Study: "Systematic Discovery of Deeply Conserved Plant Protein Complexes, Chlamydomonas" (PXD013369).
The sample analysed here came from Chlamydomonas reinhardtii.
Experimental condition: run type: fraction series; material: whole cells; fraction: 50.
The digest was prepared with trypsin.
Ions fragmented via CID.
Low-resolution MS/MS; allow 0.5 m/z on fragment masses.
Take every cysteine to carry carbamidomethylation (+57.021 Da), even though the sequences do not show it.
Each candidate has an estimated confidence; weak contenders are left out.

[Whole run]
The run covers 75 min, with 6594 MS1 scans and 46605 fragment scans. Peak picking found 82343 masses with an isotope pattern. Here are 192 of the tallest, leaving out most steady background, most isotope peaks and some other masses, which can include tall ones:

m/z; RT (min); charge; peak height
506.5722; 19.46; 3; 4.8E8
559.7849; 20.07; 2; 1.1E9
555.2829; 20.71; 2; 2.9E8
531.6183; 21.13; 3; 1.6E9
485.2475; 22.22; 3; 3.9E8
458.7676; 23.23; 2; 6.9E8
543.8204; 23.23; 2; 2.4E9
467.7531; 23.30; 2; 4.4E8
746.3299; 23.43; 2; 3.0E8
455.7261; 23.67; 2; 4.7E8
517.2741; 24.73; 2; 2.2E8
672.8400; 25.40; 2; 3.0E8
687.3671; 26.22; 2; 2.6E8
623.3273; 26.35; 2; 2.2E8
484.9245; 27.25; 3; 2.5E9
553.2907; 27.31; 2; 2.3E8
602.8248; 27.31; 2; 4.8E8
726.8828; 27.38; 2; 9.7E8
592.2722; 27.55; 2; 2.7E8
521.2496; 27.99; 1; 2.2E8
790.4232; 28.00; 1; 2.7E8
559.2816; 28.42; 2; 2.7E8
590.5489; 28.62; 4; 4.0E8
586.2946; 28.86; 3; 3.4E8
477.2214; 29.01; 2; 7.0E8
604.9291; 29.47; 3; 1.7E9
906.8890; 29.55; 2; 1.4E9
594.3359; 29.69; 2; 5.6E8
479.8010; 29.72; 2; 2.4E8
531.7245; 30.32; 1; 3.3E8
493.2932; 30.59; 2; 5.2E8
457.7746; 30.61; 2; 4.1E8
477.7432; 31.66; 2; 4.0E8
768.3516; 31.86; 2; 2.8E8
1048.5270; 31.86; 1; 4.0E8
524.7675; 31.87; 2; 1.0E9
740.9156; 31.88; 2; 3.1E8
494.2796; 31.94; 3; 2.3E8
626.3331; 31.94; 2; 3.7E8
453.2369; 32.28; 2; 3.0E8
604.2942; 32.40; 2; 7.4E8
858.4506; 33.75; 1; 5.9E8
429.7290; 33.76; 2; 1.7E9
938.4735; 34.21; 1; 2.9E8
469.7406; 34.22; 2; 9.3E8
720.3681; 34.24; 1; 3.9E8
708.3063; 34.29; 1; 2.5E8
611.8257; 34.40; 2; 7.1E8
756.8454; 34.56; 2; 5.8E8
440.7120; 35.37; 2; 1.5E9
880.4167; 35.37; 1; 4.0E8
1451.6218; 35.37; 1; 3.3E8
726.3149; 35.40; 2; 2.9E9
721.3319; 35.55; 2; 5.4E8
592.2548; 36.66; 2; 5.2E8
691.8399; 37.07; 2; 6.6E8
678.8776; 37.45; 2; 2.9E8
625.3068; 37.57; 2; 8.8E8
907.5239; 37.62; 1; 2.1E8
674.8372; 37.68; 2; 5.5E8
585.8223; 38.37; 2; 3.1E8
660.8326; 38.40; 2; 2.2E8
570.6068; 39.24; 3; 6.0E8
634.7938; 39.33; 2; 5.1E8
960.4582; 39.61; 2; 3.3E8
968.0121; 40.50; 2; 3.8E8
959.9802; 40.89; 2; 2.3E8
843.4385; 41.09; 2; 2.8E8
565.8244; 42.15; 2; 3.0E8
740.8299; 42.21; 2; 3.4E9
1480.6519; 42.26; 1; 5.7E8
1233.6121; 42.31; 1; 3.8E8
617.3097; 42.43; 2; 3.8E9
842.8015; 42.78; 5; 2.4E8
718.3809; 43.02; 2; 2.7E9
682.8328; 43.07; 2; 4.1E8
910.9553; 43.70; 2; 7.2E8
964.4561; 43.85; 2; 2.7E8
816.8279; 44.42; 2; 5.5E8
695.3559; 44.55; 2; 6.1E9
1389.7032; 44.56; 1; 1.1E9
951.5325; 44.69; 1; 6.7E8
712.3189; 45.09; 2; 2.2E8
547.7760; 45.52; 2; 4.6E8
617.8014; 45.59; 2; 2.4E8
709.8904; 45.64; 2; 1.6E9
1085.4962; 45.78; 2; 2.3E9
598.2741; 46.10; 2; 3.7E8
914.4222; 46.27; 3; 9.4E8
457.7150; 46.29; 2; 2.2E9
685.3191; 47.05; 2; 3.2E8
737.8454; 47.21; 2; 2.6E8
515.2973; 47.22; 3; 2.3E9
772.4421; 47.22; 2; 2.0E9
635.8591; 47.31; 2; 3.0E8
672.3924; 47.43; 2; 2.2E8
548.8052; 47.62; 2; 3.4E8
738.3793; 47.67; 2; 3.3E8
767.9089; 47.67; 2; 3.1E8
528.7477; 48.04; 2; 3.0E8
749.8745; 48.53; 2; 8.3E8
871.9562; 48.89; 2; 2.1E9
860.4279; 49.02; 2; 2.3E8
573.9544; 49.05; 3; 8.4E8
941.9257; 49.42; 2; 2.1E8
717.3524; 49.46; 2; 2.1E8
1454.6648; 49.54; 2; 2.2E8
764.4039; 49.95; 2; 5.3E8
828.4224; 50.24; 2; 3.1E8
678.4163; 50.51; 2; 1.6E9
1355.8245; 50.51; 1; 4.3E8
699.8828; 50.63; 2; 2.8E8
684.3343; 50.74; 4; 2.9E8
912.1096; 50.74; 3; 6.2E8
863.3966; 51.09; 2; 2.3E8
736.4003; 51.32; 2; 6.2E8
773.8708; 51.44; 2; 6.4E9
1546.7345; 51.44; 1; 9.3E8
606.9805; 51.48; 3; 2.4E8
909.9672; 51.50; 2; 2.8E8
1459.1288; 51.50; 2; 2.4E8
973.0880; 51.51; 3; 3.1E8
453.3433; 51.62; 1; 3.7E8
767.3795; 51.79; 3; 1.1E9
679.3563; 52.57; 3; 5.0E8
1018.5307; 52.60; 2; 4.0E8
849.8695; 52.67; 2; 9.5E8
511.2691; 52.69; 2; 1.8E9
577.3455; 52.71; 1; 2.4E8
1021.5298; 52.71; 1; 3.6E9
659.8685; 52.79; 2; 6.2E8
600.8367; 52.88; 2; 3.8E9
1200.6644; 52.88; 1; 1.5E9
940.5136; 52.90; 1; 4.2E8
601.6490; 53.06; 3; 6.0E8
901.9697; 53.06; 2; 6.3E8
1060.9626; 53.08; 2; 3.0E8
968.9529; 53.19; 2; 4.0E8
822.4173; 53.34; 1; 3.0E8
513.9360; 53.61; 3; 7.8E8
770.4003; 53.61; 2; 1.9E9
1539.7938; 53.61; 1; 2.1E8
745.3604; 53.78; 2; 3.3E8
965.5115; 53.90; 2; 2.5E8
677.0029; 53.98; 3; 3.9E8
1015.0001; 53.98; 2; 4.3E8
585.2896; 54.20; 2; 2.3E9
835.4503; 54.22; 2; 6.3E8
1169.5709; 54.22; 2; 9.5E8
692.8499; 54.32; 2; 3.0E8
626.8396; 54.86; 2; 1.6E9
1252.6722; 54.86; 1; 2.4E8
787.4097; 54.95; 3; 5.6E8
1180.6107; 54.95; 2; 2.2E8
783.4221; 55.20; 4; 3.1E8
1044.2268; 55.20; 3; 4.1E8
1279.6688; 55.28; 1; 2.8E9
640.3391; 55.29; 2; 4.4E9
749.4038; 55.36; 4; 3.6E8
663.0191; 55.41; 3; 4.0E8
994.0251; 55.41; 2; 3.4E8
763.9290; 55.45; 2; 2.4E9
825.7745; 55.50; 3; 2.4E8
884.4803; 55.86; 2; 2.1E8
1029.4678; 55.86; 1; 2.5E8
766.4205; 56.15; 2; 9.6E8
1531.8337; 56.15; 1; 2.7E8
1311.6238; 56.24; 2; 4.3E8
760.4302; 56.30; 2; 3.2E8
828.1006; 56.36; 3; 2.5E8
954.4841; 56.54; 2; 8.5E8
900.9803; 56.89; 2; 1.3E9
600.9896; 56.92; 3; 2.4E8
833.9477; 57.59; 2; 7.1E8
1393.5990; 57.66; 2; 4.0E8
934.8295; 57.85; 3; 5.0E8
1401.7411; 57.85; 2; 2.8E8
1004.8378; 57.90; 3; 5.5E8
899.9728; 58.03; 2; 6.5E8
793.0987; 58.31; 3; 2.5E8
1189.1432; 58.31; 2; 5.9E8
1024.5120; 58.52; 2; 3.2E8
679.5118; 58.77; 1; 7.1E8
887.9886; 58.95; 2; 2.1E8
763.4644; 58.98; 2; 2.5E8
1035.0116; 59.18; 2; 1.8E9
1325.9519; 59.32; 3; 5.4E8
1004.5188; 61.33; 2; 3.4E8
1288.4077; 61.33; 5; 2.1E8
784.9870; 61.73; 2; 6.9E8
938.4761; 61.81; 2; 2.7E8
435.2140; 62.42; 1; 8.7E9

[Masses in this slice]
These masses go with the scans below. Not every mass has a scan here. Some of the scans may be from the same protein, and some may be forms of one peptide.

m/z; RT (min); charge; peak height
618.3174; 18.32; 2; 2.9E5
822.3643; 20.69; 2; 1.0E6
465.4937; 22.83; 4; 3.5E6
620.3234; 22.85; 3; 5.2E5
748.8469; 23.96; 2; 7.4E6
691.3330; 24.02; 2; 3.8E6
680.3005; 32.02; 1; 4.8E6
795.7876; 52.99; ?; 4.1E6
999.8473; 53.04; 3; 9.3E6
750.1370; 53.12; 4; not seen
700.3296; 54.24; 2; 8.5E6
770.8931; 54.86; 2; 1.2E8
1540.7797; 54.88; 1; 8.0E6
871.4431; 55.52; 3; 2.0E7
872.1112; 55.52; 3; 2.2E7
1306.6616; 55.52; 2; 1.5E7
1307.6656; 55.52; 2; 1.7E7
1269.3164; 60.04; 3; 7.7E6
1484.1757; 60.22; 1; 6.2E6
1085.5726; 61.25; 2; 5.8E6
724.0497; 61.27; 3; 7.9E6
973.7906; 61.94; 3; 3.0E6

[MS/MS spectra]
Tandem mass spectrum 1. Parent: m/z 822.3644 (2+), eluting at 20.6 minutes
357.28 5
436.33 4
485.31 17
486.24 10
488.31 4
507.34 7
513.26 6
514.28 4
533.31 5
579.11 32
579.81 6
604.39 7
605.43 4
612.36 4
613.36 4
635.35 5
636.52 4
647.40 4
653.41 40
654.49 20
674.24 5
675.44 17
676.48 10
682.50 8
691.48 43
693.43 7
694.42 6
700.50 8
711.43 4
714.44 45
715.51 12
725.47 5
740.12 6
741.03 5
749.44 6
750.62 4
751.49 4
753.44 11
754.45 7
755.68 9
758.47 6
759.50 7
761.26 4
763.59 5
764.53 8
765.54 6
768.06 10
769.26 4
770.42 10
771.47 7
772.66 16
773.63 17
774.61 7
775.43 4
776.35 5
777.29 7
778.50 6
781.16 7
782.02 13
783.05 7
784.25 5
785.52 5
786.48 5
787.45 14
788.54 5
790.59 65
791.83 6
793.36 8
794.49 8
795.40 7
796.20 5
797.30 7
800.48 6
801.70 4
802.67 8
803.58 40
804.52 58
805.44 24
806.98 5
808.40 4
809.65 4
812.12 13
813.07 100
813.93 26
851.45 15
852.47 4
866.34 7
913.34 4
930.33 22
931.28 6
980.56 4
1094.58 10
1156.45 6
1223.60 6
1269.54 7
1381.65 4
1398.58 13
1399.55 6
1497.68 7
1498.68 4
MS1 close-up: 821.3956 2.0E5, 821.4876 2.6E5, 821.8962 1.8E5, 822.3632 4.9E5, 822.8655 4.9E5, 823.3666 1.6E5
Assignments:
ion	m/z
parent-H2O^2+	813.07
y6	714.44
y12^2+	691.48
b10^2+	579.11
b8	930.33
y7	851.45
b12	1398.58
y6 isotope	715.51
y9	1094.58
b7	793.36
b11	1269.54
b13	1497.68
y10	1223.60
b8 isotope	931.28
b10	1156.45
b12 isotope	1399.55
b7-NH3	776.35
y3-H2O	357.28
y8	980.56
b8-NH3	913.34
y10^2+	612.36
y4	488.31
y7 isotope	852.47
y12	1381.65
b13 isotope	1498.68
Peptide call: M(ox)DGTENEHPEIEVK (secure, 99%)
Protein: Protein disulfide-isomerase (PDI, O48949)

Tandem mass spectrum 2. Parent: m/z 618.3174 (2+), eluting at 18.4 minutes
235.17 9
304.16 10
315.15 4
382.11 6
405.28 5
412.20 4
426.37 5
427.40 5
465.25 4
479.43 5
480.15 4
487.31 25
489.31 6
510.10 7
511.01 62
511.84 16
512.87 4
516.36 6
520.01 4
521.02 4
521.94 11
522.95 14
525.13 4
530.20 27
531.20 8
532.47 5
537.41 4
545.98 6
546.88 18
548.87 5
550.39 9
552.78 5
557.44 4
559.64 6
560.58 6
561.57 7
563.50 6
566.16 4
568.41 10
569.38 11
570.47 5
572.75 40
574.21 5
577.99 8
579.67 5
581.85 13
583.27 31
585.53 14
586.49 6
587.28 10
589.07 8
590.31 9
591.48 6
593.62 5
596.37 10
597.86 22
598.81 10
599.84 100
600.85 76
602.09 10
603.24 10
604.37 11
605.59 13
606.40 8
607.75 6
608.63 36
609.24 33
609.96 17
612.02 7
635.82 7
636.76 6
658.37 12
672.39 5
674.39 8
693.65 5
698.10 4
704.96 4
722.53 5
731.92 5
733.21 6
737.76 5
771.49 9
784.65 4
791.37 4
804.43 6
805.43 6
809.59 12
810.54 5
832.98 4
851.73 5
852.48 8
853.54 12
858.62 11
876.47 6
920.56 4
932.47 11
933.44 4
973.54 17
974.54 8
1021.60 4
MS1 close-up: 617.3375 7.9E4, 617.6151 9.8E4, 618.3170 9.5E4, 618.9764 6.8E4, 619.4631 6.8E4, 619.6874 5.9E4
Assignments:
ion	m/z
parent-H2O^2+	609.24
y4	530.20
y8^2+	487.31
y8	973.54
y5	658.37
b8	932.47
y2	304.16
a2	235.17
y6	771.49
y4 isotope	531.20
y8 isotope	974.54
b8 isotope	933.44
b4	465.25
Peptide call: YVSDLKPEER (probable, 95%)
Protein: Phosphoenolpyruvate carboxylase 1 (Ppc1, P81831)

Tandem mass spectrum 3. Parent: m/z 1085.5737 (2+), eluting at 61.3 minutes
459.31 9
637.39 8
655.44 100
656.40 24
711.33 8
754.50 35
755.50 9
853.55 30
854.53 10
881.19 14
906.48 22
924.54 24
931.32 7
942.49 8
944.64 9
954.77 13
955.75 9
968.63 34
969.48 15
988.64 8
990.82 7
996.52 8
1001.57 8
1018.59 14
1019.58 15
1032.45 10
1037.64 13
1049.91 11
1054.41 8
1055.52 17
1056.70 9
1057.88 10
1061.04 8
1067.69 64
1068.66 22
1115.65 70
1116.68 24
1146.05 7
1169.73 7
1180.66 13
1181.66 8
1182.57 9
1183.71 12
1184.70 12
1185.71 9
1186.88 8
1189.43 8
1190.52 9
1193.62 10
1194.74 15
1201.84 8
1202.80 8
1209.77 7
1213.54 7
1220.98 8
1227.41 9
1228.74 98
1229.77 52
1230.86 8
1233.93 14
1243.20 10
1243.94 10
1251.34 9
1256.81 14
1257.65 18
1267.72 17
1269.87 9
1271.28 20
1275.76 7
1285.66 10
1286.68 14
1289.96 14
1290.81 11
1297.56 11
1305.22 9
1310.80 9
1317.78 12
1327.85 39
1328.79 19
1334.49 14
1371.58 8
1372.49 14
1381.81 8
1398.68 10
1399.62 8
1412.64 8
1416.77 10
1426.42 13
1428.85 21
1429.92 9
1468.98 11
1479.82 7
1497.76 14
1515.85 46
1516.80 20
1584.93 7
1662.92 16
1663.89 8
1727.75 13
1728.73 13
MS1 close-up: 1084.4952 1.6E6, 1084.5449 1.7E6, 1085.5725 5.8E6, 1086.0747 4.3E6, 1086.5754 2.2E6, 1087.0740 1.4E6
Assignments:
ion	m/z
y5	655.44
y10	1228.74
y9	1115.65
y10 isotope	1229.77
y13	1515.85
y11	1327.85
y6	754.50
y8	968.63
y7	853.55
y9 isotope	1116.68
y5 isotope	656.40
b9-H2O	924.54
y12	1428.85
y13 isotope	1516.80
y11 isotope	1328.79
b10	1055.52
y14	1662.92
y8 isotope	969.48
b10-H2O	1037.64
b12	1317.78
b11-H2O	1184.70
b13-H2O	1398.68
b13	1416.77
y7 isotope	854.53
y12 isotope	1429.92
y11-NH3	1310.80
b10 isotope	1056.70
y6 isotope	755.50
y3	459.31
b11-H2O isotope	1185.71
b13-H2O isotope	1399.62
b9	942.49
b6-H2O or y5-H2O	637.39
y14 isotope	1663.89
a15	1584.93
Peptide call: SGLSYFSTVIFDVVPVFHR (secure, 99%)
Protein: Phosphoenolpyruvate carboxylase 1 (Ppc1, P81831)

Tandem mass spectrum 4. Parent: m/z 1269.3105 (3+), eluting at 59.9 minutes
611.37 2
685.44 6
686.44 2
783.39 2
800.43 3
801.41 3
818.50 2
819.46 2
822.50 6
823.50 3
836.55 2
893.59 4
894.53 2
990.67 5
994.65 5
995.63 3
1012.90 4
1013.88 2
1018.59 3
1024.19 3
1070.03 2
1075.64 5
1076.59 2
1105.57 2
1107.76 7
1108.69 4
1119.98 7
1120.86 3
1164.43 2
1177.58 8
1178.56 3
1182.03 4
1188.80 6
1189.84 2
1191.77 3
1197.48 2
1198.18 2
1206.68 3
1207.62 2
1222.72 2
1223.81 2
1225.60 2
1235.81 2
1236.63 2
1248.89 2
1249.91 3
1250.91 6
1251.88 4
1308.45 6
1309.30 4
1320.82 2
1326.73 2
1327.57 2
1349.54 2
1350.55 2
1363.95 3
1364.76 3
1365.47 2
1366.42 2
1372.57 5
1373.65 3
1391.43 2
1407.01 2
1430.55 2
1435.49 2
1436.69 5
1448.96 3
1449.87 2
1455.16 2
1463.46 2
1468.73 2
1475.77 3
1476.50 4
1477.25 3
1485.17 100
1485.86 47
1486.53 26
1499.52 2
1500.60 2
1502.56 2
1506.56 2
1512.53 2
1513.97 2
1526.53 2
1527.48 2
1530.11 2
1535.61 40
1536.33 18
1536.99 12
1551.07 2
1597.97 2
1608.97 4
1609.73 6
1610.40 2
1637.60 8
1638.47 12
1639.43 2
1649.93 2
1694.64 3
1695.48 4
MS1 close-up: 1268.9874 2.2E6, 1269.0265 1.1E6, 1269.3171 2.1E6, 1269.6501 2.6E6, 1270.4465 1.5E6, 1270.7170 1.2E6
Assignments:
ion	m/z
y26^2+	1485.17
y27^2+	1535.61
y29^2+	1637.60
y21^2+	1177.58
y25^2+	1436.69
Peptide call: LTTTNGFTPQQVYDTLCSQTVELVLTAHPTQ(deam)ALR at M+1 (uncertain, 45%); LTTTNGFTPQQVYDTLCSQ(deam)TVELVLTAHPTQALR at M+1 (uncertain, 40%)
Protein: Phosphoenolpyruvate carboxylase 1 (Ppc1, P81831)

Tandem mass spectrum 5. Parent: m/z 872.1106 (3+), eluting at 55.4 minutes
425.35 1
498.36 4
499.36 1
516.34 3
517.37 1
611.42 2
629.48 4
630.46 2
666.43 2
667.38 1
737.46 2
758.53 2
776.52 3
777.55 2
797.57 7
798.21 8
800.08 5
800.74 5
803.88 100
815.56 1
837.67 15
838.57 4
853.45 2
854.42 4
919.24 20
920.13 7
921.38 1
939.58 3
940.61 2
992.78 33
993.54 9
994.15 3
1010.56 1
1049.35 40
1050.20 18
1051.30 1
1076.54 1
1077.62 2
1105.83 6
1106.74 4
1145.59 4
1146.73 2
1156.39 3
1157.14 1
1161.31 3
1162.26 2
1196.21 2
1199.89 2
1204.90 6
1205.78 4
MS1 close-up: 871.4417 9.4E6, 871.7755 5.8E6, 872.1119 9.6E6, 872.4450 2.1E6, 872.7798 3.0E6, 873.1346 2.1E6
Assignments:
ion	m/z
y19^2+	1049.35
y18^2+	992.78
y17^2+	919.24
y16^2+	837.67
y22^2+	1204.90
y20^2+	1105.83
b6	629.48
b5-H2O	498.36
y21^2+	1156.39
b7	776.52
b5	516.34
b8	939.58
b6-H2O	611.42
b7 isotope	777.55
b8 isotope	940.61
b6 isotope	630.46
b5-H2O isotope	499.36
b5 isotope	517.37
Peptide call: GFPTILFYPAGSDRTPIVFEGGDR at M+2 (probable, 90%)
Protein: Protein disulfide-isomerase (PDI, O48949)

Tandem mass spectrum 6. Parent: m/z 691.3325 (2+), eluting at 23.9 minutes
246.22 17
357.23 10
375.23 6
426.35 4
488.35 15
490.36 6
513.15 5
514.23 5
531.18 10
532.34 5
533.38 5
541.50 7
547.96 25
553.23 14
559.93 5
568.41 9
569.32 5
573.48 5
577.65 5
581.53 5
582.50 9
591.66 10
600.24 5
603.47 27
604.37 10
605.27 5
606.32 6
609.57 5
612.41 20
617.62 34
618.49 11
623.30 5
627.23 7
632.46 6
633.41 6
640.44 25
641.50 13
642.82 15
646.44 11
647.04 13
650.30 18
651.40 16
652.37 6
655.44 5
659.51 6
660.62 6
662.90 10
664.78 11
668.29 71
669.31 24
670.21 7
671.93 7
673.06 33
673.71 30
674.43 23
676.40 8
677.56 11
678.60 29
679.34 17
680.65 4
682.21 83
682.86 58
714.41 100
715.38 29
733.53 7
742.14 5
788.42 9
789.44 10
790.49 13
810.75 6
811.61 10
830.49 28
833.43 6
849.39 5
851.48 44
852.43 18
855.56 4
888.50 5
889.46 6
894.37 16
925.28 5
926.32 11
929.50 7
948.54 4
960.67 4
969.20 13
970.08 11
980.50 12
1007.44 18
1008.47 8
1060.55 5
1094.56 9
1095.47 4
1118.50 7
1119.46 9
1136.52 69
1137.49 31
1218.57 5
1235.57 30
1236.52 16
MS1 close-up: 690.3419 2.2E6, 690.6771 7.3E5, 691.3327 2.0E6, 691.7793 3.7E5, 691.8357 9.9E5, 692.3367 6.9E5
Against scan 1, the neutral mass is about 262.06 Da lighter. The peaks in common include that scan's y4, y6, y7, y8, y9 and y10^2+. Shifted by that mass: scan 1's b7 to 531.18 (b5 here), b8 to 668.29 (b6 here), b10 to 894.37 (b8 here), b11 to 1007.44 (b9 here), b12 to 1136.52 (b10 here).
Assignments:
ion	m/z
y6	714.41
parent-H2O^2+	682.21
b6	668.29
b10	1136.52
y7	851.48
b10 isotope	1137.49
b11	1235.57
y6 isotope	715.38
y9^2+	547.96
b6 isotope	669.31
y10^2+	612.41
b9	1007.44
y7 isotope	852.43
b6-H2O	650.30
y2	246.22
b11 isotope	1236.52
b8	894.37
y4	488.35
y8	980.50
b5	531.18
y3-H2O	357.23
y11^2+	662.90
b10-NH3	1119.46
y9	1094.56
b9 isotope	1008.47
b10-H2O	1118.50
y7-H2O	833.43
y3	375.23
b5-NH3	514.23
b11-NH3	1218.57
b5-H2O	513.15
y9 isotope	1095.47
y7^2+	426.35
Peptide call: GTENEHPEIEVK (secure, 99%)
Protein: Protein disulfide-isomerase (PDI, O48949)

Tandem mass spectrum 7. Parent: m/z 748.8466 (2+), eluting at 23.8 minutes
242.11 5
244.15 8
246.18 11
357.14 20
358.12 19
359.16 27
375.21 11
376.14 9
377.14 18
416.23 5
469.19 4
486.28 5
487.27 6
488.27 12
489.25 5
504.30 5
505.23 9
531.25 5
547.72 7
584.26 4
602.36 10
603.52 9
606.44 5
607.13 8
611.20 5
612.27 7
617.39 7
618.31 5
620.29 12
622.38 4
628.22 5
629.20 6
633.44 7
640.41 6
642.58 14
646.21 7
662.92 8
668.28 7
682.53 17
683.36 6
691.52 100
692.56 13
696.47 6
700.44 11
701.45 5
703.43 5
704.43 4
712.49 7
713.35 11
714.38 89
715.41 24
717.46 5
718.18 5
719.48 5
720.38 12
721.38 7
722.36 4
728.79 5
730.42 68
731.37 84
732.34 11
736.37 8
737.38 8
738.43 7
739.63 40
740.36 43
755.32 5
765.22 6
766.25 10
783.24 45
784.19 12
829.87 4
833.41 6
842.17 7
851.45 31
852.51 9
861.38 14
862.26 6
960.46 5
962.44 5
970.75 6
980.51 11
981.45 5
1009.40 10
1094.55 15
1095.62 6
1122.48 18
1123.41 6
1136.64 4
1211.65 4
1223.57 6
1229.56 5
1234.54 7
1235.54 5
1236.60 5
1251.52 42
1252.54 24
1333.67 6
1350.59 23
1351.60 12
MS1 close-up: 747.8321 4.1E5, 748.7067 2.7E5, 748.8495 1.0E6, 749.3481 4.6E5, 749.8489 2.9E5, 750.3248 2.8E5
Against scan 6, the neutral mass is about 115.03 Da heavier. The peaks in common include that scan's y3, y4, y6, y7, y8, y9, y10^2+ and y11^2+. Shifted by that mass: that scan's b5 to 646.21 (b6 here), b6 to 783.24 (b7 here), b8 to 1009.40 (b9 here), b9 to 1122.48 (b10 here), b10 to 1251.52 (b11 here).
Assignments:
ion	m/z
y12^2+	691.52
y6	714.38
b7	783.24
b11	1251.52
parent-H2O^2+	739.63
y7	851.45
y6 isotope	715.41
b11 isotope	1252.54
b12	1350.59
y3-H2O	357.14
b10	1122.48
y12-H2O^2+	682.53
y9	1094.55
b12 isotope	1351.60
b7 isotope	784.19
y4	488.27
y3	375.21
y2	246.18
y8	980.51
b9	1009.40
b7-NH3	766.25
b9^2+	505.23
y7 isotope	852.51
y11^2+	662.92
b11-NH3	1234.54
y5	617.39
y10^2+	612.27
b6	646.21
b7-H2O	765.22
y7-H2O	833.41
y9 isotope	1095.62
b6-NH3	629.20
y6-H2O	696.47
b10 isotope	1123.41
y10	1223.57
b11-NH3 isotope	1235.54
a7	755.32
y8-H2O	962.44
b6-H2O	628.22
Peptide call: DGTENEHPEIEVK (secure, 99%)
Protein: Protein disulfide-isomerase (PDI, O48949)

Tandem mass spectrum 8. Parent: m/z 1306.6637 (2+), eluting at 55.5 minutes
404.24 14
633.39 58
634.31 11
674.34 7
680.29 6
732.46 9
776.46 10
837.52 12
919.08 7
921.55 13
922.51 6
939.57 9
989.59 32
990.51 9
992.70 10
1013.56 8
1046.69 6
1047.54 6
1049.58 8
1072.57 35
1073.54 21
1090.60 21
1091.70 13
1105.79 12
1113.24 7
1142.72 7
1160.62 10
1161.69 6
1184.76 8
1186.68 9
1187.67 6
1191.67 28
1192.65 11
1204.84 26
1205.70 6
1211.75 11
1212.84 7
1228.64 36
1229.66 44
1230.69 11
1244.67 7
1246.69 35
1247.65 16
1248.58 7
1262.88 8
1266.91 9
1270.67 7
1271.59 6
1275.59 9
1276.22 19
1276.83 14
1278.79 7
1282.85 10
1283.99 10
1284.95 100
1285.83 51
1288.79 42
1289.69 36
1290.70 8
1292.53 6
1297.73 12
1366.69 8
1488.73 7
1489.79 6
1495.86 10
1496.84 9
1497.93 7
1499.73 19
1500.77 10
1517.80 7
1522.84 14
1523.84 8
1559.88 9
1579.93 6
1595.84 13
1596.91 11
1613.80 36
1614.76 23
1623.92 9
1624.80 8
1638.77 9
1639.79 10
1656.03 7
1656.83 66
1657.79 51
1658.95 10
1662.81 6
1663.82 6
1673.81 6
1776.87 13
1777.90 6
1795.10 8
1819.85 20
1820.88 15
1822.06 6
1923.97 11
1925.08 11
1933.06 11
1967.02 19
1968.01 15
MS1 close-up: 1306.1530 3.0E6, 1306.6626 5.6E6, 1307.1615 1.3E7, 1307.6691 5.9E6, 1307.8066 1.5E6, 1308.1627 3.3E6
Assignments:
ion	m/z
y16-NH3	1656.83
y16-NH3 isotope	1657.79
y11-NH3	1229.66
y11-H2O	1228.64
y11	1246.69
y10-H2O	1072.57
y9	989.59
y22^2+	1204.84
y10	1090.60
y10-H2O isotope	1073.54
y17-NH3	1819.85
y18-NH3	1967.02
y11 isotope	1247.65
y17-NH3 isotope	1820.88
y18-NH3 isotope	1968.01
b14	1522.84
y4	404.24
b8-H2O	921.55
y10 isotope	1091.70
parent-H2O^2+	1297.73
y20^2+	1105.79
y16^2+	837.52
y11-NH3 isotope	1230.69
b18	1933.06
y18^2+	992.70
b7	776.46
y9 isotope	990.51
b15	1623.92
b8	939.57
b15 isotope	1624.80
b14 isotope	1523.84
b13	1366.69
y14-NH3	1488.73
y17^2+	919.08
y16-H2O	1656.03
y6	680.29
y14-NH3 isotope	1489.79
y16	1673.81
b8-H2O isotope	922.51
Peptide call: GFPTILFYPAGSDRTPIVFEGGDR (probable, 90%)
Protein: Protein disulfide-isomerase (PDI, O48949)

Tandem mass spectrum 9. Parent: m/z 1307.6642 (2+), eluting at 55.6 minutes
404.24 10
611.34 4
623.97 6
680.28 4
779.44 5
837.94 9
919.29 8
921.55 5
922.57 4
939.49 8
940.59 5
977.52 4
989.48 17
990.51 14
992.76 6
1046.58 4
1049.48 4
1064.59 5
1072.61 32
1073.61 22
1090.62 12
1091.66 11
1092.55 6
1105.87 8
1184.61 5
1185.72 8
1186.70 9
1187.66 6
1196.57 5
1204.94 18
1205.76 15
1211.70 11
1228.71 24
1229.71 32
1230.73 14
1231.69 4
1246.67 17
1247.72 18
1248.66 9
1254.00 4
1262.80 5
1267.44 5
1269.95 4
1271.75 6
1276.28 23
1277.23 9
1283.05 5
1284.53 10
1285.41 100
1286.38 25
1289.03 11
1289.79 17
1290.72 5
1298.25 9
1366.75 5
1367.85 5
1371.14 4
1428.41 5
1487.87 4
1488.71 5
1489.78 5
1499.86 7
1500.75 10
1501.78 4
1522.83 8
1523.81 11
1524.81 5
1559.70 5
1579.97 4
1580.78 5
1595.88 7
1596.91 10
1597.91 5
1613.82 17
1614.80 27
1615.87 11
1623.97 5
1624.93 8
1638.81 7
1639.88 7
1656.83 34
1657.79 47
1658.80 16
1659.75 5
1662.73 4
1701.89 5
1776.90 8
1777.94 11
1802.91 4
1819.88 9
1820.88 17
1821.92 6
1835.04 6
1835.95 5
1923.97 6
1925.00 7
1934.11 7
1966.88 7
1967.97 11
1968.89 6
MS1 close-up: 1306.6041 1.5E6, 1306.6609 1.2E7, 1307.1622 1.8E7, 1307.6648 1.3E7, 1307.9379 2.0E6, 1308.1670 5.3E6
Assignments:
ion	m/z
y16-NH3	1656.83
y10-H2O	1072.61
y11-NH3	1229.71
y11-H2O	1228.71
y10-H2O isotope	1073.61
y22^2+	1204.94
y11	1246.67
y9	989.48
y11-NH3 isotope	1230.73
y10	1090.62
y10 isotope	1091.66
y4	404.24
y17-NH3	1819.88
y17^2+	919.29
b8	939.49
b14	1522.83
a15	1595.88
y18-NH3	1966.88
y14-NH3 isotope	1489.78
b8 isotope	940.59
b15	1623.97
b13	1366.75
b13 isotope	1367.85
y14-NH3	1488.71
y15-NH3	1559.70
b8-H2O	921.55
y7	779.44
b6-H2O	611.34
y6	680.28
y14-H2O	1487.87
Peptide call: GFPTILFYPAGSDRTPIVFEGGDR at M+2 (secure, 99%)
Protein: Protein disulfide-isomerase (PDI, O48949)

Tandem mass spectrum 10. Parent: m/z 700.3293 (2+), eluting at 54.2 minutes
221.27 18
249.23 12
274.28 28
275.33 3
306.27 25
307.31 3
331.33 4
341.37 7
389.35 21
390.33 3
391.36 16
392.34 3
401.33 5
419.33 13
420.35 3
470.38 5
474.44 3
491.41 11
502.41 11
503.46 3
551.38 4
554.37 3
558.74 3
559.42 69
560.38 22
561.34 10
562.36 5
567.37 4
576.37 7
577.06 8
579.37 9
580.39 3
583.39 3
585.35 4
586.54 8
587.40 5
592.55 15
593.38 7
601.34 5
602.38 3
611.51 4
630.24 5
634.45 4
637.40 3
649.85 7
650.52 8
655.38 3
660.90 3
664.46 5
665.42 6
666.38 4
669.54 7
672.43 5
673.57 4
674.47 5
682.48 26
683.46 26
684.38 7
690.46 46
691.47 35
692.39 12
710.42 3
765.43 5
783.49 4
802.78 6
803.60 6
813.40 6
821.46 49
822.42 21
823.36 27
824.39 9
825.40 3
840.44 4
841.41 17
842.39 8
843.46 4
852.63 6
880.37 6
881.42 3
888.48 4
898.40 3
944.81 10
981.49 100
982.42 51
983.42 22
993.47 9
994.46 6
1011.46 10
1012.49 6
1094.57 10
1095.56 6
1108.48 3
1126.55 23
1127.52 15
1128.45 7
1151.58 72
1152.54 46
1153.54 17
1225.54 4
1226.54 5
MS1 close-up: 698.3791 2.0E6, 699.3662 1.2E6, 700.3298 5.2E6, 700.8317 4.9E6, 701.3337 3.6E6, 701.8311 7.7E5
Assignments:
ion	m/z
y8	981.49
y10	1151.58
y5	559.42
y8 isotope	982.42
y7	821.46
y10 isotope	1152.54
y6	690.46
y2	274.28
b7-H2O	823.36
b3	306.27
b10	1126.55
y5 isotope	560.38
y7 isotope	822.42
y3	389.35
a2	221.27
b7	841.41
a4	391.36
b10 isotope	1127.52
b4	419.33
b2	249.23
y8^2+	491.41
y4	502.41
b9	1011.46
y9	1094.57
b7-H2O isotope	824.39
b9-H2O	993.47
b5	579.37
b7 isotope	842.39
y10^2+	576.37
b8-H2O	880.37
a7	813.40
y9 isotope	1095.56
b9 isotope	1012.49
b9-H2O isotope	994.46
b4-H2O	401.33
y6-H2O	672.43
b11	1225.54
a5	551.38
y3 isotope	390.33
b10-H2O	1108.48
y4 isotope	503.46
b8-H2O isotope	881.42
b4 isotope	420.35
b5 isotope	580.39
b6	710.42
b8	898.40
Peptide call: TFGLCMMGLDVR (secure, 99%)
Protein: Phosphoenolpyruvate carboxylase 1 (Ppc1, P81831)

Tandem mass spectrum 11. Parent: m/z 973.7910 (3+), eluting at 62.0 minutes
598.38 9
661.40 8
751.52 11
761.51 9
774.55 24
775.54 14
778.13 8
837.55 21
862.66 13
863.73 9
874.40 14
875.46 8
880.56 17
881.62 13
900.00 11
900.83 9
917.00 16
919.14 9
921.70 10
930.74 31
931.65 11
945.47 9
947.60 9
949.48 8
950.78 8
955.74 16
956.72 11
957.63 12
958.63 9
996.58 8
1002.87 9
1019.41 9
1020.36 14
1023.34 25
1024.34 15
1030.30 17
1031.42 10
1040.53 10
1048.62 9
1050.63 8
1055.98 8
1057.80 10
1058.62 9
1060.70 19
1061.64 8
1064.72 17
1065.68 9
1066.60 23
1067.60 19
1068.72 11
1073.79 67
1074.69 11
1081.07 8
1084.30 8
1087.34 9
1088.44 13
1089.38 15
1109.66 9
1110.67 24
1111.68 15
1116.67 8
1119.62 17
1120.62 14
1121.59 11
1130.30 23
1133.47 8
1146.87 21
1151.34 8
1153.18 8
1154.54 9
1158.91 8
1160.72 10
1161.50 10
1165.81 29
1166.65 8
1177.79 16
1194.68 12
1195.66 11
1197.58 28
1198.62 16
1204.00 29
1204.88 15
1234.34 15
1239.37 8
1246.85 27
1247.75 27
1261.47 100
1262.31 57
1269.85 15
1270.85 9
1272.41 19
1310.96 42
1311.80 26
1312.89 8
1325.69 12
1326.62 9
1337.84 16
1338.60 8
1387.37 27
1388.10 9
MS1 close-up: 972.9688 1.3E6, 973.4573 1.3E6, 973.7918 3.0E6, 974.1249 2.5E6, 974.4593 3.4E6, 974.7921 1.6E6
Assignments:
ion	m/z
y18^2+	1073.79
y15^2+	930.74
y20^2+	1165.81
y10	1197.58
b24^2+	1387.37
b11	1246.85
b7	774.55
y9	1110.67
y19^2+	1130.30
y14^2+	837.55
b22^2+	1272.41
b10	1060.70
y17^2+	1030.30
y10 isotope	1198.62
b23^2+	1337.84
y9 isotope	1111.68
b7 isotope	775.54
y11	1325.69
y11 isotope	1326.62
b20^2+	1151.34
b10 isotope	1061.64
b6	661.40
Peptide call: VDVIYALSQAWCTSQSDNDFELMVK (probable, 90%)
Protein: Phosphoenolpyruvate carboxylase 1 (Ppc1, P81831)

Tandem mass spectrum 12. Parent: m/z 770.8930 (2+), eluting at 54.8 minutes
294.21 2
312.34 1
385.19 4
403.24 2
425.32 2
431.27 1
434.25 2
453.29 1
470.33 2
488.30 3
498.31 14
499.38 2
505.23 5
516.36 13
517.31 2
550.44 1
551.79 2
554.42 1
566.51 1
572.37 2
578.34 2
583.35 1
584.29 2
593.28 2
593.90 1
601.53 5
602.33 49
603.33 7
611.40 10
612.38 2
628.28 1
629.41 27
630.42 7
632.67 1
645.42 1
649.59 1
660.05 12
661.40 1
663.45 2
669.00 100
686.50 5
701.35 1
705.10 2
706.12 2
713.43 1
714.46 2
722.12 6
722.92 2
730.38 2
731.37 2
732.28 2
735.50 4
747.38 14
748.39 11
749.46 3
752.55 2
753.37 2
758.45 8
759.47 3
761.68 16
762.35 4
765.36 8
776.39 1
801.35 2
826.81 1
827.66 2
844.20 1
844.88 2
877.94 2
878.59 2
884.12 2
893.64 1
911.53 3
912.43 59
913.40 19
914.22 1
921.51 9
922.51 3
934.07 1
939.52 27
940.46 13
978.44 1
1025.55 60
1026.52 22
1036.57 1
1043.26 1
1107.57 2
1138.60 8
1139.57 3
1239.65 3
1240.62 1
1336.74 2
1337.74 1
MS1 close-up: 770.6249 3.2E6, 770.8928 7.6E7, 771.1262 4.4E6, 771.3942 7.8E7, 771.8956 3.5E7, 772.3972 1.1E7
Relative to scan 8, this peptide measures about 1071.54 Da lighter. Recurring here: that scan's b8. Moved by the same mass, divided by the ion's charge: that scan's y16 to 602.33 (y6 here), y22^2+ to 669.00 (y12^2+ here).
Assignments:
ion	m/z
y12^2+	669.00
y9	1025.55
y8	912.43
y6	602.33
b8	939.52
b6	629.41
y9 isotope	1026.52
y8 isotope	913.40
parent-H2O^2+	761.68
b5-H2O	498.31
y7-H2O	747.38
b5	516.36
b8 isotope	940.46
y12-H2O^2+	660.05
b6-H2O	611.40
b8-H2O	921.51
b7-H2O	758.45
y7	765.36
y10	1138.60
y6 isotope	603.33
b6 isotope	630.42
a6	601.53
y5	505.23
b4-H2O	385.19
y10 isotope	1139.57
a8	911.53
y11	1239.65
b5-H2O isotope	499.38
y12	1336.74
b4	403.24
b5 isotope	517.31
y4	434.25
y11 isotope	1240.62
y12 isotope	1337.74
Peptide call: GFPTILFYPAGSDR (secure, 99%)
Protein: Protein disulfide-isomerase (PDI, O48949)

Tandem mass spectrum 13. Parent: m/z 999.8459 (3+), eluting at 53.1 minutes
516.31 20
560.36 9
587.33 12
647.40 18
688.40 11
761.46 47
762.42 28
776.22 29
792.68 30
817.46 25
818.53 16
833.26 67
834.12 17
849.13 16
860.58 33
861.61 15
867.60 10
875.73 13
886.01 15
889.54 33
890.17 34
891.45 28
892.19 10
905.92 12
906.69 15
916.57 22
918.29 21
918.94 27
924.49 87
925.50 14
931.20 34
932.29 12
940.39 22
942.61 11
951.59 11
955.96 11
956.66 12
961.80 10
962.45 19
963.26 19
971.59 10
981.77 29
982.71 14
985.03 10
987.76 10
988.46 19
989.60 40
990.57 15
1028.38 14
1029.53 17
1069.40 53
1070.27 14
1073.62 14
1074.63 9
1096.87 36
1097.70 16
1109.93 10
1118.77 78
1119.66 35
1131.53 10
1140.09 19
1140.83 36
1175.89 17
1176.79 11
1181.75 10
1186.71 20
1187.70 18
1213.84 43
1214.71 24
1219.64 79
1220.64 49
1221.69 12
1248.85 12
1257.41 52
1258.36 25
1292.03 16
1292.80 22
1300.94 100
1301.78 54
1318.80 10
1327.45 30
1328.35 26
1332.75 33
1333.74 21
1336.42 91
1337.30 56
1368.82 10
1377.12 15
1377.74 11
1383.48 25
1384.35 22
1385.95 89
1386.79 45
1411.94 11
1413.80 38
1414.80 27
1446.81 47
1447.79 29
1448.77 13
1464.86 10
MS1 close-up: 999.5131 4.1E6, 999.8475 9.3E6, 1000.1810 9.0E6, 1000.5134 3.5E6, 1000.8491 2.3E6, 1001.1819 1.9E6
Assignments:
ion	m/z
y25^3+ or b9-H2O	924.49
y11	1219.64
y10	1118.77
y11 isotope	1220.64
y13	1446.81
y7	761.46
y9	989.60
y20^2+	1140.83
y10 isotope	1119.66
b16^2+	890.17
y8	860.58
y12	1332.75
b24^2+	1327.45
y14^2+	792.68
y13 isotope	1447.79
y7 isotope	762.42
y12 isotope	1333.74
b11	1186.71
y17^2+	963.26
y6	647.40
b11 isotope	1187.70
y15^2+	849.13
y9 isotope	990.57
y8 isotope	861.61
y16^2+	906.69
b10	1073.62
b9	942.61
y9-H2O	971.59
y5	560.36
b10 isotope	1074.63
Peptide call: ILVASSFSHMLN(deam)LHNLTEEVNSSQIGR (favoured, 65%); ILVASSFSHMLNLHNLTEEVNSSQIGR at M+1 (outside chance, 25%)
Protein: Phosphoenolpyruvate carboxylase 1 (Ppc1, P81831)

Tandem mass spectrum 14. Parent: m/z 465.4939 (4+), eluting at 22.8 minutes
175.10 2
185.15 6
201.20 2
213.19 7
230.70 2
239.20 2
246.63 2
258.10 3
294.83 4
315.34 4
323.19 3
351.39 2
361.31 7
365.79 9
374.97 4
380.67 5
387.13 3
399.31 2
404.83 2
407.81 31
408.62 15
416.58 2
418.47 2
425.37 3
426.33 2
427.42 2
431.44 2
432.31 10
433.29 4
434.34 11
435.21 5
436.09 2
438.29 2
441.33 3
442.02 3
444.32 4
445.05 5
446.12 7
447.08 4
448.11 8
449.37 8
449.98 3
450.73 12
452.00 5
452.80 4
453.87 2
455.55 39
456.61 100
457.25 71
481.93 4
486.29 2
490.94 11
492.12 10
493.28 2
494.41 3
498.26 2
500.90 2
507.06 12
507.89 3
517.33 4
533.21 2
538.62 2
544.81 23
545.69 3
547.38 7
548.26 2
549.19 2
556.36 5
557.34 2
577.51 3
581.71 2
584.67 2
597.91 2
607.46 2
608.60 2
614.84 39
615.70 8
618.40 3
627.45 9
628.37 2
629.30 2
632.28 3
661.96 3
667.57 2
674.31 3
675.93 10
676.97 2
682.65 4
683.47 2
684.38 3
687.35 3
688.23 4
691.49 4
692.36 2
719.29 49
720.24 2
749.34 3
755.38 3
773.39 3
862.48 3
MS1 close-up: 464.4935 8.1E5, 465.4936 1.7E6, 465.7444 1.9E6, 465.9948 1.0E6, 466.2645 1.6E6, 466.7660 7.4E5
Assignments:
ion	m/z
b11^3+	456.61
y13^3+	544.81
y12^3+	507.06
y8^2+	490.94
y7^2+	434.34
y10^2+	627.45
y6^2+	365.79
y3	361.31
y5	629.30
Peptide call: QVLHQCLIHTHMSVR (secure, 99%)
Protein: Phosphoenolpyruvate carboxylase 1 (Ppc1, P81831)

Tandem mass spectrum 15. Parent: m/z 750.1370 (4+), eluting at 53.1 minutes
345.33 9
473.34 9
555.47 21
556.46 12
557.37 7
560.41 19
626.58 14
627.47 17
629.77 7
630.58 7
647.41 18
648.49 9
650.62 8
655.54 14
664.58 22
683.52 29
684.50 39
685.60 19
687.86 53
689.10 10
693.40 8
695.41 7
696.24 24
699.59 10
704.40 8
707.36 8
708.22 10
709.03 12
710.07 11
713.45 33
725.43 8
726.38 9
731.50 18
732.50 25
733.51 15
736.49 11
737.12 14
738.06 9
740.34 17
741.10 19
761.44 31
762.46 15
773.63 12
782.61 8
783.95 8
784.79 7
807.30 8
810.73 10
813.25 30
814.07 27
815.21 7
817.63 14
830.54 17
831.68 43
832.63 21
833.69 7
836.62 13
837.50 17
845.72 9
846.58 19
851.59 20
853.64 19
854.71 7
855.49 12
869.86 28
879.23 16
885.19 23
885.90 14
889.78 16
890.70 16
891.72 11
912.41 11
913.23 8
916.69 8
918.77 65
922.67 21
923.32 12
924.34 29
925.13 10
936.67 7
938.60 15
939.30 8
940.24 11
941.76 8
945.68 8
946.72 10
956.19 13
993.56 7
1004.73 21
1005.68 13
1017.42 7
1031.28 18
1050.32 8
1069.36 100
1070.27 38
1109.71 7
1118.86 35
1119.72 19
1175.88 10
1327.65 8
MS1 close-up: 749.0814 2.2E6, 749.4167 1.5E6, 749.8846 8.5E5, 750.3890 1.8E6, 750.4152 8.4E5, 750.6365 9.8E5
Assignments:
ion	m/z
b19^2+	1069.36
b20^2+	1118.86
b19^3+	713.45
y7	761.44
b22^3+	813.25
b18^2+	1004.73
y5	560.41
y6	647.41
b16^2+	889.78
y7 isotope	762.46
b17^2+	940.24
b21^2+	1175.88
y3	345.33
y4	473.34
y6 isotope	648.49
b20-H2O^2+	1109.71
Peptide call: ILVASSFSHMLNLHNLTEEVNSSQIGR at M+1 (probable, 95%)
Protein: Phosphoenolpyruvate carboxylase 1 (Ppc1, P81831)

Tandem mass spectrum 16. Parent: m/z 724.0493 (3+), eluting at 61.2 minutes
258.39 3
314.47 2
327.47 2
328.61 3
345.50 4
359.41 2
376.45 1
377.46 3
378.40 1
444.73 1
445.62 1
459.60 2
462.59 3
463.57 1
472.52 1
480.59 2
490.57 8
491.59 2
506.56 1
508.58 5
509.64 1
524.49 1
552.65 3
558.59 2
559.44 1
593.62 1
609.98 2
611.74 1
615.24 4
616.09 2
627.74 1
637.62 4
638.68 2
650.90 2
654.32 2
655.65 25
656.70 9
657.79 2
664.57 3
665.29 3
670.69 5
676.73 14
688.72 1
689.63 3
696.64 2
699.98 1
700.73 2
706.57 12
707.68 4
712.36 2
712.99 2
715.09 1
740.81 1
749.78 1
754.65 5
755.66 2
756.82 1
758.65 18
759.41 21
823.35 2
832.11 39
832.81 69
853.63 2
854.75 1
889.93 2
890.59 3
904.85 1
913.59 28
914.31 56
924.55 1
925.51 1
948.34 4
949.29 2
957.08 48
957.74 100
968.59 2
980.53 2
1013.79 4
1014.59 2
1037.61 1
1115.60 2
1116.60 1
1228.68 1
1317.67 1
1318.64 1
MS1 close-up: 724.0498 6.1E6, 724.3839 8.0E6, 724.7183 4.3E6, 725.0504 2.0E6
Assignments:
ion	m/z
y16^2+	957.08
y14^2+	832.11
y15^2+	913.59
y5 or b6	655.65
y13^2+ or b14^2+	758.65
b5-H2O	490.57
b5	508.58
y6	754.65
y16-H2O^2+	948.34
y17^2+	1013.79
b4	345.50
y10^2+	615.24
y11^2+	664.57
b3	258.39
a5	480.59
b4-H2O	327.47
y7	853.63
b5-H2O isotope	491.59
y6 isotope	755.66
b5 isotope	509.64
y7 isotope	854.75
Peptide call: SGLSYFSTVIFDVVPVFHR (secure, 99%)
Protein: Phosphoenolpyruvate carboxylase 1 (Ppc1, P81831)

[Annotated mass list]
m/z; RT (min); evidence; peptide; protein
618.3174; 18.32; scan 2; YVSDLKPEER; Ppc1
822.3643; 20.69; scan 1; M(ox)DGTENEHPEIEVK; PDI
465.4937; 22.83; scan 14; QVLHQCLIHTHMSVR; Ppc1
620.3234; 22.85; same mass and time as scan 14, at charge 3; QVLHQCLIHTHMSVR; Ppc1
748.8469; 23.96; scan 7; DGTENEHPEIEVK; PDI
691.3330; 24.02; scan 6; GTENEHPEIEVK; PDI
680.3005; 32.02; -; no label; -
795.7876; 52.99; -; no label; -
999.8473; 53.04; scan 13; ILVASSFSHMLN(deam)LHNLTEEVNSSQIGR (modification uncertain); Ppc1
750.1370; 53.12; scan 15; ILVASSFSHMLNLHNLTEEVNSSQIGR at M+1; Ppc1
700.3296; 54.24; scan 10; TFGLCMMGLDVR; Ppc1
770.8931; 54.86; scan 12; GFPTILFYPAGSDR; PDI
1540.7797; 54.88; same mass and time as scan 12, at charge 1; GFPTILFYPAGSDR; PDI
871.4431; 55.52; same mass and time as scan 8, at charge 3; GFPTILFYPAGSDRTPIVFEGGDR; PDI
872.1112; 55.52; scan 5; GFPTILFYPAGSDRTPIVFEGGDR at M+2; PDI
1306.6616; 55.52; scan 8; GFPTILFYPAGSDRTPIVFEGGDR; PDI
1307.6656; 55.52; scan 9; GFPTILFYPAGSDRTPIVFEGGDR at M+2; PDI
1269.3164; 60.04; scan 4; LTTTNGFTPQQVYDTLCSQTVELVLTAHPTQ(deam)ALR at M+1 (uncertain); Ppc1
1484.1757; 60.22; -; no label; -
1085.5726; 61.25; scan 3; SGLSYFSTVIFDVVPVFHR; Ppc1
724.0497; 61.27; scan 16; SGLSYFSTVIFDVVPVFHR; Ppc1
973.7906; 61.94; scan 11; VDVIYALSQAWCTSQSDNDFELMVK; Ppc1

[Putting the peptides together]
- Scans 1, 5, 6, 7, 8, 9 and 12: 5 peptides of Protein disulfide-isomerase (PDI, O48949). These scans cover residues 451-488 of its 532 residues.
- Scans 2, 3, 4, 10, 11, 13, 14, 15 and 16: 7 peptides of Phosphoenolpyruvate carboxylase 1 (Ppc1, P81831). These scans cover residues 55-116, 137-170, 230-248, 381-395 and 443-454 of its 974 residues.